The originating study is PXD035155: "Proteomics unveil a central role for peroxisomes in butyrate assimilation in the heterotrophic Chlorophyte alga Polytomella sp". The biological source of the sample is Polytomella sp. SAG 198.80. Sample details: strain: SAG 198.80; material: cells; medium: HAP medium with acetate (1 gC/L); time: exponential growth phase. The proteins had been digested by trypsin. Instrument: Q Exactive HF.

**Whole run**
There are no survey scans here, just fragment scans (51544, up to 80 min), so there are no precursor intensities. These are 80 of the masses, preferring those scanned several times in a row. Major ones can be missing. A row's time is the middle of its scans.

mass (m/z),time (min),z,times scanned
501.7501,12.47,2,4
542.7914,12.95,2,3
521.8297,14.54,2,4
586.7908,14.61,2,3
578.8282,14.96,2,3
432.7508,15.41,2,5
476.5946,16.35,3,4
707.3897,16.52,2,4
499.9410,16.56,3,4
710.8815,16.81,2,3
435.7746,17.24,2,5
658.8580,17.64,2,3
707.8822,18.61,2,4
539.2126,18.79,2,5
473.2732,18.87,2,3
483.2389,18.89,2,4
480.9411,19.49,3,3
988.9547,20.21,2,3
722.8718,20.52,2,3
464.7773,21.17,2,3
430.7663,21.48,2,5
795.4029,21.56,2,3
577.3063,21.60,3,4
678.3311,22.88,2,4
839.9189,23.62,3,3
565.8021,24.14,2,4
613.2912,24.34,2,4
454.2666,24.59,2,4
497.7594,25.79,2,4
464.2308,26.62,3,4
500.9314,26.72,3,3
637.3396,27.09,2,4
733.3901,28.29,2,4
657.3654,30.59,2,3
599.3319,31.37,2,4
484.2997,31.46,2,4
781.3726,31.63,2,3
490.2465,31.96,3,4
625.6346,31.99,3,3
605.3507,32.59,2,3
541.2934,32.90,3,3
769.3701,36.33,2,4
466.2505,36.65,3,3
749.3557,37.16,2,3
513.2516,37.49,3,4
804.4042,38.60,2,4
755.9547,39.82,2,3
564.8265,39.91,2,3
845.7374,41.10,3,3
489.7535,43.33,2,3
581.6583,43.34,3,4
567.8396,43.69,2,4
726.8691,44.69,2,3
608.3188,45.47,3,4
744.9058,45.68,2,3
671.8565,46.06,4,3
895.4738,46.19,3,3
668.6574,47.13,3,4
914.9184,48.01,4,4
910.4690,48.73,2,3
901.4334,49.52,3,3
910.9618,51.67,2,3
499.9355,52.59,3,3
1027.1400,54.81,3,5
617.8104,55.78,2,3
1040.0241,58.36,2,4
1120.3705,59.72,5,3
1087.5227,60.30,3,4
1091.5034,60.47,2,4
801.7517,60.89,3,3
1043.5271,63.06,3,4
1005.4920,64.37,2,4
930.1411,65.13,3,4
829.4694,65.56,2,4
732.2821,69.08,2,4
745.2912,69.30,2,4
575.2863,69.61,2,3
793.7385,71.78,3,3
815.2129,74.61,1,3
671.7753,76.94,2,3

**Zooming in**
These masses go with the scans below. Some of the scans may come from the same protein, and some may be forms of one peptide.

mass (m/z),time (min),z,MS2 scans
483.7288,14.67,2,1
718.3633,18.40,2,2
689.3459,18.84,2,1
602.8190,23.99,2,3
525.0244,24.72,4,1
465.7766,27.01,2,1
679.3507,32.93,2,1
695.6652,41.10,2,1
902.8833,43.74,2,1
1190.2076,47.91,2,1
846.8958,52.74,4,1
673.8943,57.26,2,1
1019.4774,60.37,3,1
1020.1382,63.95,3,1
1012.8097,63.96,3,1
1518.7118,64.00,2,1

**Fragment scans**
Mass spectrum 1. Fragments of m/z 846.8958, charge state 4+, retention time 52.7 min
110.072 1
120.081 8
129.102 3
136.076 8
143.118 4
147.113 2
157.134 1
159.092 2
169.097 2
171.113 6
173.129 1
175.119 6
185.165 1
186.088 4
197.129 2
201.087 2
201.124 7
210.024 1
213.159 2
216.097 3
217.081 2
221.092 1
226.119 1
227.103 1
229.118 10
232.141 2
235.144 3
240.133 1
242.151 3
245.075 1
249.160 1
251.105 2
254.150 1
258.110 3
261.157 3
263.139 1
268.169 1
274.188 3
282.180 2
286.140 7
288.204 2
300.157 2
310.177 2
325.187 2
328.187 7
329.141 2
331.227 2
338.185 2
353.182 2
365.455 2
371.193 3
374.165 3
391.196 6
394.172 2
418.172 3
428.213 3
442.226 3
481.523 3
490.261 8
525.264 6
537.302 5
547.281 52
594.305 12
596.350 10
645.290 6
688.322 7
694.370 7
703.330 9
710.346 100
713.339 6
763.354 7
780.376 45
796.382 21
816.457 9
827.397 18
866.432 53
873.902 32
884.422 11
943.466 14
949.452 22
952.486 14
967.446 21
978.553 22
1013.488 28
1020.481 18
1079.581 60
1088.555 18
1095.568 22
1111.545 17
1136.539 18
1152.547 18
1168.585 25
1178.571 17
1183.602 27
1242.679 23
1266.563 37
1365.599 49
Peaks accounted for:
y1: 175.119
y3: 391.196
y4: 490.261
y5: 547.281
y6: 710.346
y8: 866.432
y9: 1013.488
y11: 1183.602
b2: 171.113
b3: 242.151
b4: 371.193
b5: 428.213
y3-NH3: 374.165
y17-NH3²⁺: 949.452
b4-H2O: 353.182
b9-H2O: 796.382
b10-H2O: 943.466
a2: 143.118
internal AEG: 258.110
internal EGL: 300.157
H immonium: 110.072
F immonium: 120.081
Y immonium: 136.076
Best hit: VAAEGLADSFM(+15.99)TFNTNYHDTGLFGVYGVTDR
Est. probability: 0.90

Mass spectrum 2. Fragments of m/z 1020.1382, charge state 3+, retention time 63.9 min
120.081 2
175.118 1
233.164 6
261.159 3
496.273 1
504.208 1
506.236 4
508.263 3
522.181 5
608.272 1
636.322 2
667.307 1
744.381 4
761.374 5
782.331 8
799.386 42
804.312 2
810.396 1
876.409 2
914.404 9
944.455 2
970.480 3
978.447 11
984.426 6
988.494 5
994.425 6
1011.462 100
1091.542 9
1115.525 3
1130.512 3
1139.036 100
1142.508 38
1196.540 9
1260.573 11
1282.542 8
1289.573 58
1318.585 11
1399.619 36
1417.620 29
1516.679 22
Peaks accounted for:
y1: 175.118
y3: 508.263
y4: 636.322
y5: 799.386
y6: 914.404
y7: 1011.462
y7²⁺: 506.236
y8: 1142.508
y9: 1289.573
y10: 1417.620
y11: 1516.679
y16²⁺: 984.426
y19²⁺: 1139.036
y20²⁺: 1196.540
y21²⁺: 1260.573
y23²⁺: 1399.619
b2: 261.159
b5: 667.307
b6: 782.331
b8: 978.447
b9: 1091.542
y7-NH3: 994.425
y19-NH3²⁺: 1130.512
a2: 233.164
internal PDYQ: 504.208
internal YDQD: 522.181
F immonium: 120.081
Best hit: FIYDQDPVIASVGDVQFMPDYQWFR plus a sodium ion in place of a proton (+21.982 Da), site not determined
Est. probability: 0.90

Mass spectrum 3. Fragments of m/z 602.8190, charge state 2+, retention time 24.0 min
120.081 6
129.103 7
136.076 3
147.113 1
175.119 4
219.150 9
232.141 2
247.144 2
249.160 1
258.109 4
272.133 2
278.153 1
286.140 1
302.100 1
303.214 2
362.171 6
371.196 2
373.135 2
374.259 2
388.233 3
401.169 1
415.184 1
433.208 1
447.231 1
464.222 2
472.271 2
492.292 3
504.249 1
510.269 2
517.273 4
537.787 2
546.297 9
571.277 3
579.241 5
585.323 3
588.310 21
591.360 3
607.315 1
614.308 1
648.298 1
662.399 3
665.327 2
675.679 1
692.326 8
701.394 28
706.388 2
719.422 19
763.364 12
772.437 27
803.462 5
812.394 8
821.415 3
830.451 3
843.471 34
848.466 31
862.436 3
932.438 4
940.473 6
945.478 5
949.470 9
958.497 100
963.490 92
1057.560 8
Peaks accounted for:
y1: 175.119
y3: 388.233
y4: 517.273
y5: 588.310
y6: 701.394
y7: 772.437
y8: 843.471
y9: 958.497
y10: 1057.560
b2: 247.144
b3: 362.171
b4: 433.208
b5: 504.249
y2-NH3: 272.133
y5-NH3: 571.277
a2: 219.150
internal DAA: 258.109
internal VDA: 286.140
internal DAAL: 371.196
F immonium: 120.081
Best hit: FVDAALAEVNR
Est. probability: 0.99

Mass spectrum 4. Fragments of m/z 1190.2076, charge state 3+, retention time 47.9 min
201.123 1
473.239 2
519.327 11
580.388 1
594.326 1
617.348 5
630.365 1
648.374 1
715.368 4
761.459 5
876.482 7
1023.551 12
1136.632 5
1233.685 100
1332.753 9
Peaks accounted for:
y4: 519.327
y5: 648.374
y6: 761.459
y7: 876.482
y8: 1023.551
y9: 1136.632
y10: 1233.685
y10²⁺: 617.348
y11: 1332.753
b2: 201.123
y5-H2O: 630.365
internal PLFD: 473.239
internal PLFDIE: 715.368
Best hit: VTIDEENEDEEETEGEEQEVPLFDIEPFKK with an M+2 precursor
Est. probability: 0.75
Alternative assignments: VTIDEEN(+0.98)EDEEETEGEEQEVPLFDIEPFKK with an M+1 precursor (confidence 0.10)

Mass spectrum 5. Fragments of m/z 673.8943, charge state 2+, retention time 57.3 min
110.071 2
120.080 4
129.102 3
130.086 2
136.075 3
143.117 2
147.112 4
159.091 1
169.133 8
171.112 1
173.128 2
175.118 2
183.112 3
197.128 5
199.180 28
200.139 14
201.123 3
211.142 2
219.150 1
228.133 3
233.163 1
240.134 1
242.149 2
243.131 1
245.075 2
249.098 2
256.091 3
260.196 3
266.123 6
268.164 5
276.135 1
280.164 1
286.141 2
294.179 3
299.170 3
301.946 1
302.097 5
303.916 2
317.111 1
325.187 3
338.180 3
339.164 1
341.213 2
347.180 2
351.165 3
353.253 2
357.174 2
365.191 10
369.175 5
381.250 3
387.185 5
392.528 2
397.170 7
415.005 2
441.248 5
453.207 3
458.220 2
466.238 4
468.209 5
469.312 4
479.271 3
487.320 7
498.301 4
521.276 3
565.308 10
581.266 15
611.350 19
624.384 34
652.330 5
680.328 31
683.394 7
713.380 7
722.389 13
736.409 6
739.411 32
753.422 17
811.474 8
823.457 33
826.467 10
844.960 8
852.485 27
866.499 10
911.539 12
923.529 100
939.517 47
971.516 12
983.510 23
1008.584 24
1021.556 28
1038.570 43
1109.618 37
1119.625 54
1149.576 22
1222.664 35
Peaks accounted for:
y1: 147.112
y2: 294.179
y3: 441.248
y5: 611.350
y6: 739.411
y7: 852.485
y8: 923.529
b2: 228.133
b3: 325.187
y1-H2O: 129.102
y1-NH3: 130.086
y6-NH3: 722.389
a2: 200.139
internal PVA: 268.164
internal LQG: 299.170
internal LPVA: 381.250
F immonium: 120.080
Best hit: NLPVALQGLFFK
Est. probability: 0.99

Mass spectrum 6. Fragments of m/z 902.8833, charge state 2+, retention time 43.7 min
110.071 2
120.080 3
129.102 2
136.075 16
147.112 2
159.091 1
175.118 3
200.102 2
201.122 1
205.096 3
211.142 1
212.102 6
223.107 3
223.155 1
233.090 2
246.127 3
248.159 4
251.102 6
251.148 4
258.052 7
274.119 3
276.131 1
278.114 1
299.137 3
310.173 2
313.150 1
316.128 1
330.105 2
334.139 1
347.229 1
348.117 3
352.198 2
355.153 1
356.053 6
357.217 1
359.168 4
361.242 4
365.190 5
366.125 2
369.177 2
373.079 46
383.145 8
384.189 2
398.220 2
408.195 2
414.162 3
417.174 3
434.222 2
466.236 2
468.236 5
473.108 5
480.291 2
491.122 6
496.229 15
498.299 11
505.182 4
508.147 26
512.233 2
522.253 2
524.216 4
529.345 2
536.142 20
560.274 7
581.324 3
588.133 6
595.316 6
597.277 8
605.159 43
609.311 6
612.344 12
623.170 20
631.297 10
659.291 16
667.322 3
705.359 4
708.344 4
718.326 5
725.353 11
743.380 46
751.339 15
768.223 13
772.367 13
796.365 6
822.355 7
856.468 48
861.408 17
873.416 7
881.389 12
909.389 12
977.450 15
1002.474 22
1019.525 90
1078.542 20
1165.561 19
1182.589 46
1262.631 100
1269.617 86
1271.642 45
Peaks accounted for:
y1: 147.112
y2: 248.159
y3: 361.242
y4: 498.299
y5: 612.344
y6: 743.380
y7: 856.468
y8: 1019.525
y9: 1182.589
y10: 1269.617
b2: 258.052
b3: 373.079
b4: 536.142
b5: 623.170
y1-H2O: 129.102
y4-H2O: 480.291
y5-NH3: 595.316
y9-NH3: 1165.561
b3-NH3: 356.053
b5-H2O: 605.159
b6-H2O: 768.223
a4: 508.147
internal YS-CO: 223.107
internal HL-CO: 223.155
internal YS-H2O: 233.090
internal YS: 251.102
internal HL: 251.148
internal DYS-H2O: 348.117
internal HLT: 352.198
internal NHL: 365.190
internal DYS: 366.125
internal MNH: 383.145
internal YIM: 408.195
internal YSY: 414.162
internal NHLT: 466.236
internal IMNH: 496.229
H immonium: 110.071
Y immonium: 136.075
Best hit: C(+57.02)N(-17.03)DYSYYIMNHLTK
Est. probability: 0.75

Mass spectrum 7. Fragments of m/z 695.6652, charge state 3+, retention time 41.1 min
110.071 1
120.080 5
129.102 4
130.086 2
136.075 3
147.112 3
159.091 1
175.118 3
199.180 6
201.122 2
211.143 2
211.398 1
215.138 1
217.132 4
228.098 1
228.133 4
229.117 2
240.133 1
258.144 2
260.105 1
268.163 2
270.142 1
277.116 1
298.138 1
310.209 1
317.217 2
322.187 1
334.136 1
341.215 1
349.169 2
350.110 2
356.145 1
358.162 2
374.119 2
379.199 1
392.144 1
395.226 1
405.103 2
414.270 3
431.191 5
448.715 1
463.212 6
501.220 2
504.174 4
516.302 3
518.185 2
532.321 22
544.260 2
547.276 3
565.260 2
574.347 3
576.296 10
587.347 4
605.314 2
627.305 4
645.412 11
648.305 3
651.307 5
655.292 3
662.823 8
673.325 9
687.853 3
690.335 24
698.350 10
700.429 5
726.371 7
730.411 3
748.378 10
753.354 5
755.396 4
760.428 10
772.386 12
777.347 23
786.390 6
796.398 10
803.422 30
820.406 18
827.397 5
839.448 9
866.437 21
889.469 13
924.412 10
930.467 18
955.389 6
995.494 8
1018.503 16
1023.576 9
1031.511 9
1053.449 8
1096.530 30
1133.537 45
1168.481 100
Peaks accounted for:
y1: 147.112
y3: 349.169
y4: 463.212
y5: 576.296
y6: 690.335
y7: 803.422
b5: 648.305
b6: 777.347
b7: 924.412
b8: 1053.449
b9: 1168.481
y1-H2O: 129.102
y1-NH3: 130.086
y7-NH3: 786.390
internal ILN: 341.215
internal FED: 392.144
F immonium: 120.080
Y immonium: 136.075
Best hit: VNDRYEFEDILNLNSDK with an M+1 precursor
Est. probability: 0.99

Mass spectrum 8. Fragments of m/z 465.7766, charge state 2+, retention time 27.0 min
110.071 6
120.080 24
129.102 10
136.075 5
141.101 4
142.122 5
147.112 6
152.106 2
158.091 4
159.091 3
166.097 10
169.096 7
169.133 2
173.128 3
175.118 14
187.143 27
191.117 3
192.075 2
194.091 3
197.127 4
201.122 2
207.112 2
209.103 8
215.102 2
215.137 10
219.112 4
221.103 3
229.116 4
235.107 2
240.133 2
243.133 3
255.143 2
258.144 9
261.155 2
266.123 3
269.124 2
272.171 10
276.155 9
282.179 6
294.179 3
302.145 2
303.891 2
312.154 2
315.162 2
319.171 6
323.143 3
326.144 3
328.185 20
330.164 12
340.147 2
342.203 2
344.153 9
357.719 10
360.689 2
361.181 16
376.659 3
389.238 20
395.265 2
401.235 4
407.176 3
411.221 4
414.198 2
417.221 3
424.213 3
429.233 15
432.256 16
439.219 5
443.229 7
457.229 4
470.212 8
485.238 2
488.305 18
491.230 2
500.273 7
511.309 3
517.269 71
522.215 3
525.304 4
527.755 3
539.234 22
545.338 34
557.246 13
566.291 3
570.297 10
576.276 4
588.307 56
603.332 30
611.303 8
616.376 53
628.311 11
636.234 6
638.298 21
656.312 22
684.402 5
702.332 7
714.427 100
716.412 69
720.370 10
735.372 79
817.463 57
Peaks accounted for:
y1: 147.112
y2: 276.155
y3: 389.238
y4: 488.305
y5: 603.332
y6: 716.412
y7: 817.463
b2: 215.137
y1-H2O: 129.102
y2-H2O: 258.144
b2-H2O: 197.127
a2: 187.143
internal TLD-H2O: 312.154
internal LDV: 328.185
internal TLD: 330.164
internal VIE: 342.203
internal TLDV: 429.233
internal DVIE: 457.229
Best hit: LTLDVIEK
Est. probability: 0.99

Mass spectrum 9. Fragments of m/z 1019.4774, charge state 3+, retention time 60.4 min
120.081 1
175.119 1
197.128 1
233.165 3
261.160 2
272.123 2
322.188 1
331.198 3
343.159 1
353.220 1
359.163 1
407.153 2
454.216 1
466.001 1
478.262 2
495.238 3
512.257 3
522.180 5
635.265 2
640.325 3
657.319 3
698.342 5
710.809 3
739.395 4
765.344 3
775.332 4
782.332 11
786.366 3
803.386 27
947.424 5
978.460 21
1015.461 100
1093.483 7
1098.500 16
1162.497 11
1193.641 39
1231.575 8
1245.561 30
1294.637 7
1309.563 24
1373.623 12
Peaks accounted for:
y1: 175.119
y2: 322.188
y3: 512.257
y4: 640.325
y5: 803.386
y7: 1015.461
y8: 1162.497
y9: 1309.563
b2: 261.160
b6: 782.332
b8: 978.460
y3-NH3: 495.238
y5-NH3: 786.366
y8-CH4SO: 1098.500
y9-CH4SO: 1245.561
y10-CH4SO: 1373.623
y10-NH3²⁺: 710.809
a2: 233.165
internal PV: 197.128
internal VGD: 272.123
internal DVQ: 343.159
internal YDQ: 407.153
internal YDQD: 522.180
F immonium: 120.081
Best hit: FIYDQDPVIASVGDVQFM(+15.99)PDYQW(+3.99)FR
Est. probability: 0.40

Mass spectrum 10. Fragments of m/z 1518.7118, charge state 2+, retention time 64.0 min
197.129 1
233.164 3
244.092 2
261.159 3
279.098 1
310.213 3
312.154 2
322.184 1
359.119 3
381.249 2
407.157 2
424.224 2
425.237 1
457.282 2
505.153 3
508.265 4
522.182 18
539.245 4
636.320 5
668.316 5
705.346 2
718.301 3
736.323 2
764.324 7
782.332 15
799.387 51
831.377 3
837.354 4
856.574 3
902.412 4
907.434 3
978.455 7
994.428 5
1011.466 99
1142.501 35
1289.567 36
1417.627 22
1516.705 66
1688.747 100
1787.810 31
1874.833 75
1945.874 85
Compared with scan 2, this peptide measures about 21.98 Da lighter. The peaks in common include scan 2's y3, y4, y5, y7, y8, y9, y10 and y11.
Peaks accounted for:
y2: 322.184
y3: 508.265
y4: 636.320
y5: 799.387
y7: 1011.466
y8: 1142.501
y9: 1289.567
y10: 1417.627
y11: 1516.705
y13: 1688.747
y14: 1787.810
y15: 1874.833
y16: 1945.874
b2: 261.159
b3: 424.224
b4: 539.245
b6: 782.332
b8: 978.455
y7-NH3: 994.428
b6-H2O: 764.324
a2: 233.164
internal PV: 197.129
internal DQ: 244.092
internal YD: 279.098
internal PVI: 310.213
internal DPV: 312.154
internal DQD: 359.119
internal PVIA: 381.249
internal YDQ: 407.157
internal DPVI: 425.237
internal YDQD: 522.182
internal PDYQWF: 837.354
Best hit: FIYDQDPVIASVGDVQFMPDYQWFR
Est. probability: 0.99

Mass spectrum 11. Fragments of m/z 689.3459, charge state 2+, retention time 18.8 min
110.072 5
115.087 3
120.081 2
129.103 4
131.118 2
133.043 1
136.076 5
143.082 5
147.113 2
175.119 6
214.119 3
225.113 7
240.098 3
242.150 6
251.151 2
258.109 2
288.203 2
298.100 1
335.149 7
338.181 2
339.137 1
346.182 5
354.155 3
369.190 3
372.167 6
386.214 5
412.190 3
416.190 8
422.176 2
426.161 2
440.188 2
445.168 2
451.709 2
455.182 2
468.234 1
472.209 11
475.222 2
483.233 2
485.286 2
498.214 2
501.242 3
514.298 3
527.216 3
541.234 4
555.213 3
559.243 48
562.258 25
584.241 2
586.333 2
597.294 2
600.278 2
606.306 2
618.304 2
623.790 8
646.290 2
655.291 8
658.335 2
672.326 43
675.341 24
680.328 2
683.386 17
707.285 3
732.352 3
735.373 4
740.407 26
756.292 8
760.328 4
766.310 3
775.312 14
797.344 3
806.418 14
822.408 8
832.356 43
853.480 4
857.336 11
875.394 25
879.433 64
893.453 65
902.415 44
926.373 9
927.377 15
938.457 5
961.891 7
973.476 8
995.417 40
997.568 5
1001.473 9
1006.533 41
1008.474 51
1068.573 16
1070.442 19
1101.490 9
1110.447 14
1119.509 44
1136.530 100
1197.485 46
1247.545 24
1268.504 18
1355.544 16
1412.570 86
Peaks accounted for:
y1: 175.119
y3: 346.182
y4: 475.222
y5: 562.258
y6: 675.341
y7: 822.408
y8: 879.433
y9: 1008.474
y10: 1136.530
b2: 242.150
y10-NH3: 1119.509
y11-H2O²⁺: 623.790
prec-H2O²⁺: 680.328
F immonium: 120.081
Best hit: LQQEGFLSEGNR
Est. probability: 0.99

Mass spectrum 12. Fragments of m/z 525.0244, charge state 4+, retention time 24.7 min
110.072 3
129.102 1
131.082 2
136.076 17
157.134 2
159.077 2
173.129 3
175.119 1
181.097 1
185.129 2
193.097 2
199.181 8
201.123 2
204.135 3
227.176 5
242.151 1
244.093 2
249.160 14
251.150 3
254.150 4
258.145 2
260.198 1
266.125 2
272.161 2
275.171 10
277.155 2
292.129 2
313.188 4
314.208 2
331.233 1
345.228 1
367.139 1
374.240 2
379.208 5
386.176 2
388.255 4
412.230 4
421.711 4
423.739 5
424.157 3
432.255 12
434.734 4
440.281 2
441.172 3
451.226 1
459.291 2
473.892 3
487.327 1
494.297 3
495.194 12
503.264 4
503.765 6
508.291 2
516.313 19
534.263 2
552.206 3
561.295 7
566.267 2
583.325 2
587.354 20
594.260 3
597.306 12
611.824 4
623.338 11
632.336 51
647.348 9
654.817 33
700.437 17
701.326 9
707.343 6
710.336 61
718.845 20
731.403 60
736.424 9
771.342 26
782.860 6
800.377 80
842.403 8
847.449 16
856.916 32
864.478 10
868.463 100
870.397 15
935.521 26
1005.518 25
Peaks accounted for:
y1: 175.119
y3: 345.228
y4: 432.255
y5: 561.295
y6: 632.336
y7: 731.403
y8: 868.463
y8²⁺: 434.734
y9: 1005.518
y9²⁺: 503.264
y11²⁺: 597.306
y12²⁺: 654.817
y13²⁺: 718.845
y14²⁺: 800.377
y15²⁺: 856.916
b2: 159.077
b3: 272.161
y13-NH3²⁺: 710.336
b3-H2O: 254.150
a2: 131.082
internal SL-CO: 173.129
internal LL-CO: 199.181
internal SL: 201.123
internal LL: 227.176
internal QD: 244.093
internal LY-CO: 249.160
internal SIG: 258.145
internal LY: 277.155
internal YQ: 292.129
internal SLL: 314.208
internal DSTH: 441.172
H immonium: 110.072
Y immonium: 136.076
Best hit: ASLLLYQDSTHHVAESIGR
Est. probability: 0.99
Probable co-eluting peptide: LAQIEYALK, 2+, precursor 524.81. Ions: b2 185.129, y2 260.198, b3 313.188, y3 331.233, y4 494.297, y5 623.338, y6 736.424, y7 864.478, y8 935.521

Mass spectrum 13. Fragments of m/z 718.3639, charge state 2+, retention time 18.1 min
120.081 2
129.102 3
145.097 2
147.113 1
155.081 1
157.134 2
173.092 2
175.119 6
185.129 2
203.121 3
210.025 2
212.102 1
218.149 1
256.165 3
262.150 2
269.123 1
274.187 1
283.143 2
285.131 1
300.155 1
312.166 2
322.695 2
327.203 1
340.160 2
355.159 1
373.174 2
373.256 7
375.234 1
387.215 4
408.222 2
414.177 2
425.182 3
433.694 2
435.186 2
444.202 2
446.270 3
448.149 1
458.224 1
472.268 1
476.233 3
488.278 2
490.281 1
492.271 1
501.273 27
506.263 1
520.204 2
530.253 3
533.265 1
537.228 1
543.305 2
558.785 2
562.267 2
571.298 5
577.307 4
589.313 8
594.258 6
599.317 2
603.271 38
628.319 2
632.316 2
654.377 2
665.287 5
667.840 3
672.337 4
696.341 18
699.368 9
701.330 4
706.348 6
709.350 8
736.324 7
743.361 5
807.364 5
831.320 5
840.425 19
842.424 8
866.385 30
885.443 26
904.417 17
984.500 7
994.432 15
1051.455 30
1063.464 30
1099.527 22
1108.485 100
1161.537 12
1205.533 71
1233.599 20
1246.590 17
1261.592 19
Peaks accounted for:
y1: 175.119
y2: 274.187
y3: 373.256
y4: 488.278
y6²⁺: 387.215
y8²⁺: 501.273
y9²⁺: 558.785
y10²⁺: 632.316
y11²⁺: 667.840
b2: 173.092
b4: 435.186
b9: 1063.464
b11: 1261.592
y7-NH3: 885.443
y8-NH3: 984.500
y8-H2O²⁺: 492.271
y9-NH3: 1099.527
y10-NH3: 1246.590
b2-H2O: 155.081
a2: 145.097
prec-H2O²⁺: 709.350
F immonium: 120.081
Best hit: TAFDVEERDVVR
Est. probability: 0.99
Probable co-eluting peptide: ALAAATEAVM(+15.99)ANDPAAAGM(+15.99)NEK, 3+, precursor 717.00. Ions: y1 147.113, b2 185.129, b3 256.165, b4 327.203, y5 594.258, y6 665.287, b8 699.368, y7 736.324, y8 807.364, y9 904.417

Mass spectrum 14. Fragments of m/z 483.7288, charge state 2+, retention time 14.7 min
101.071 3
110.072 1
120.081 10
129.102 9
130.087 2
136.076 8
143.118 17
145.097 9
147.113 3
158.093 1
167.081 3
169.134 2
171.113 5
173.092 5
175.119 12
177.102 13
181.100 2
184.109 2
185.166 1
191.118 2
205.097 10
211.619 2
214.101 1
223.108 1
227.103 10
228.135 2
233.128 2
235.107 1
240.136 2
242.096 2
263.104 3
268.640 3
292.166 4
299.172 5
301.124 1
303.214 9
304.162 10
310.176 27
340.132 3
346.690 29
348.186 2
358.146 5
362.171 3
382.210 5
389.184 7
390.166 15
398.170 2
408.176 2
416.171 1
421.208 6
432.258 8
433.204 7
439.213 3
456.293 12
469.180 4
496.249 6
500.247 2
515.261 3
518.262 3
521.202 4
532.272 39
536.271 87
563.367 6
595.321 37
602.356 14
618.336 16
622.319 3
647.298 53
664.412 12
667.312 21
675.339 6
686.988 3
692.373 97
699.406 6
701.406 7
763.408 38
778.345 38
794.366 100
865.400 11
Peaks accounted for:
y1: 175.119
y2: 304.162
y3: 433.204
y4: 532.272
y5: 647.298
y6: 794.366
y7: 865.400
b2: 173.092
y1-NH3: 158.093
a2: 145.097
a3: 292.166
internal FDV: 362.171
F immonium: 120.081
Best hit: TAFDVEER
Est. probability: 0.99

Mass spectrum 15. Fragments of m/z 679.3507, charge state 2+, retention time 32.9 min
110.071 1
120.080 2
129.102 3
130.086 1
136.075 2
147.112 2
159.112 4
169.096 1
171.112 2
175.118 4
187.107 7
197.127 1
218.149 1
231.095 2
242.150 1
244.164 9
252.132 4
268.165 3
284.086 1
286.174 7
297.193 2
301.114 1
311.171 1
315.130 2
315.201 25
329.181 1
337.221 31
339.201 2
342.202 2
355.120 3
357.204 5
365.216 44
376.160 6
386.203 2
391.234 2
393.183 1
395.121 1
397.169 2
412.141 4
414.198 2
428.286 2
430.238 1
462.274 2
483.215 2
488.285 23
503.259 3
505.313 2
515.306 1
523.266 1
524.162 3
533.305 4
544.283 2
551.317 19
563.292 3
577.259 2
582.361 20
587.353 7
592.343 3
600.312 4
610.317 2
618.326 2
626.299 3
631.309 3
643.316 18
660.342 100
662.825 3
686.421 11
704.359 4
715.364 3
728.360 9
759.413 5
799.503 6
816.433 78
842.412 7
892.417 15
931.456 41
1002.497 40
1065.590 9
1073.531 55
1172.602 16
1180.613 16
Peaks accounted for:
y1: 147.112
y2: 244.164
y3: 391.234
y4: 488.285
y5: 587.353
y6: 686.421
y7: 799.503
y1-H2O: 129.102
y1-NH3: 130.086
b3-H2O: 355.120
b4-H2O: 412.141
a2: 231.095
F immonium: 120.080
Best hit: EENGEIVVPFPK
Est. probability: 0.90

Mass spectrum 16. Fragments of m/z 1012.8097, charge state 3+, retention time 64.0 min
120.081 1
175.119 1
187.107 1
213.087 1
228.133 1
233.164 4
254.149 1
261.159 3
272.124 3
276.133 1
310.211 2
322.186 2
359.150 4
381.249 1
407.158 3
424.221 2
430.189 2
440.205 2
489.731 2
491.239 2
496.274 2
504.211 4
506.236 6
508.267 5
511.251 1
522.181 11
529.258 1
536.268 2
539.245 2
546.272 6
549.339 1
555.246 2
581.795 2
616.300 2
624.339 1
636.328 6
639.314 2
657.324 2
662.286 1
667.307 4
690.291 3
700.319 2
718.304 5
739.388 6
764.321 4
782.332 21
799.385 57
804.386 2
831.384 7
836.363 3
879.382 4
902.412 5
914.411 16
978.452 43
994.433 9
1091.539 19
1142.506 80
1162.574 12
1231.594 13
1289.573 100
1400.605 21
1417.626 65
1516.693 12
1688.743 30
The same neutral mass as scan 10, in a different charge state and at about the same time. The peaks in common include scan 10's y3, y4, y5, y8, y9, y10, y11 and y13.
Peaks accounted for:
y1: 175.119
y2: 322.186
y3: 508.267
y4: 636.328
y5: 799.385
y6: 914.411
y7²⁺: 506.236
y8: 1142.506
y9: 1289.573
y10: 1417.626
y11: 1516.693
y13: 1688.743
b2: 261.159
b3: 424.221
b4: 539.245
b5: 667.307
b6: 782.332
b7: 879.382
b8: 978.452
b9: 1091.539
b10: 1162.574
y3-NH3: 491.239
y7-NH3: 994.433
y10-NH3: 1400.605
y10-H2O²⁺: 700.319
y13-NH3²⁺: 836.363
b6-H2O: 764.321
b11-H2O: 1231.594
a2: 233.164
a4: 511.251
a5: 639.314
internal SV: 187.107
internal DP: 213.087
internal VQ: 228.133
internal VGD: 272.124
internal QF: 276.133
internal PVI: 310.211
internal PVIA: 381.249
internal YDQ: 407.158
internal PDYQ: 504.211
internal YDQD: 522.181
F immonium: 120.081
Best hit: FIYDQDPVIASVGDVQFMPDYQWFR
Est. probability: 0.99

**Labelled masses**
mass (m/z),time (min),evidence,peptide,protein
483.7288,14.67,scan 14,TAFDVEER,mitochondrial processing peptidase (A0A7S0V6E6)
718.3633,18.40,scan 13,TAFDVEERDVVR,mitochondrial processing peptidase (A0A7S0V6E6)
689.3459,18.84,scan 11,LQQEGFLSEGNR,Ubiquitin carboxyl-terminal hydrolase (A0A7S0YLX2)
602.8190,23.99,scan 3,FVDAALAEVNR,"Ribosome-recycling factor, chloroplastic (A0A7S0YU57)"
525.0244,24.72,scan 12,ASLLLYQDSTHHVAESIGR,mitochondrial processing peptidase (A0A7S0V6E6)
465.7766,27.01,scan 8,LTLDVIEK,"Ribosome-recycling factor, chloroplastic (A0A7S0YU57)"
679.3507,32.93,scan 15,EENGEIVVPFPK,"Ribosome-recycling factor, chloroplastic (A0A7S0YU57)"
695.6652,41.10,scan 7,VNDRYEFEDILNLNSDK with an M+1 precursor,Ubiquitin carboxyl-terminal hydrolase (A0A7S0YLX2)
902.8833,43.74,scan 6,C(+57.02)N(-17.03)DYSYYIMNHLTK (uncertain),"mitochondrial processing peptidase (A0A7S0V6E6), if the peptide is right"
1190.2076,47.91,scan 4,VTIDEENEDEEETEGEEQEVPLFDIEPFKK with an M+2 precursor (uncertain),"Ribosome-recycling factor, chloroplastic (A0A7S0YU57)"
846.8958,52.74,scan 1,VAAEGLADSFM(+15.99)TFNTNYHDTGLFGVYGVTDR,mitochondrial processing peptidase (A0A7S0V6E6)
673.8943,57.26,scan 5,NLPVALQGLFFK,Ubiquitin carboxyl-terminal hydrolase (A0A7S0YLX2)
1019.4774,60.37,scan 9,FIYDQDPVIASVGDVQFM(+15.99)PDYQW(+3.99)FR (only a guess),"mitochondrial processing peptidase (A0A7S0V6E6), if the peptide is right"
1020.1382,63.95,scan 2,FIYDQDPVIASVGDVQFMPDYQWFR with a sodium ion in place of a proton (+21.982 Da) (unlocalised),mitochondrial processing peptidase (A0A7S0V6E6)
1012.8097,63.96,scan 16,FIYDQDPVIASVGDVQFMPDYQWFR,mitochondrial processing peptidase (A0A7S0V6E6)
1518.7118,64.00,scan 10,FIYDQDPVIASVGDVQFMPDYQWFR,mitochondrial processing peptidase (A0A7S0V6E6)

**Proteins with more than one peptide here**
- Scans 1, 2, 10, 12, 13, 14 and 16: 5 peptides of mitochondrial processing peptidase (PPAR00522_LOCUS13793, A0A7S0V6E6, Polytomella parva). These scans cover residues 346-376, 393-404, 411-429 and 462-486 of its 494 residues. Scans 6 and 9 may belong here too.
- Scans 3, 4, 8 and 15: 4 peptides of Ribosome-recycling factor, chloroplastic (PPAR00522_LOCUS22294, A0A7S0YU57, Polytomella parva). These scans cover residues 131-160, 245-264 and 311-321 of its 334 residues.
- Scans 5, 7 and 11: 3 peptides of Ubiquitin carboxyl-terminal hydrolase (PPAR00522_LOCUS16392, A0A7S0YLX2, Polytomella parva). These scans cover residues 214-225, 293-304 and 459-475 of its 666 residues.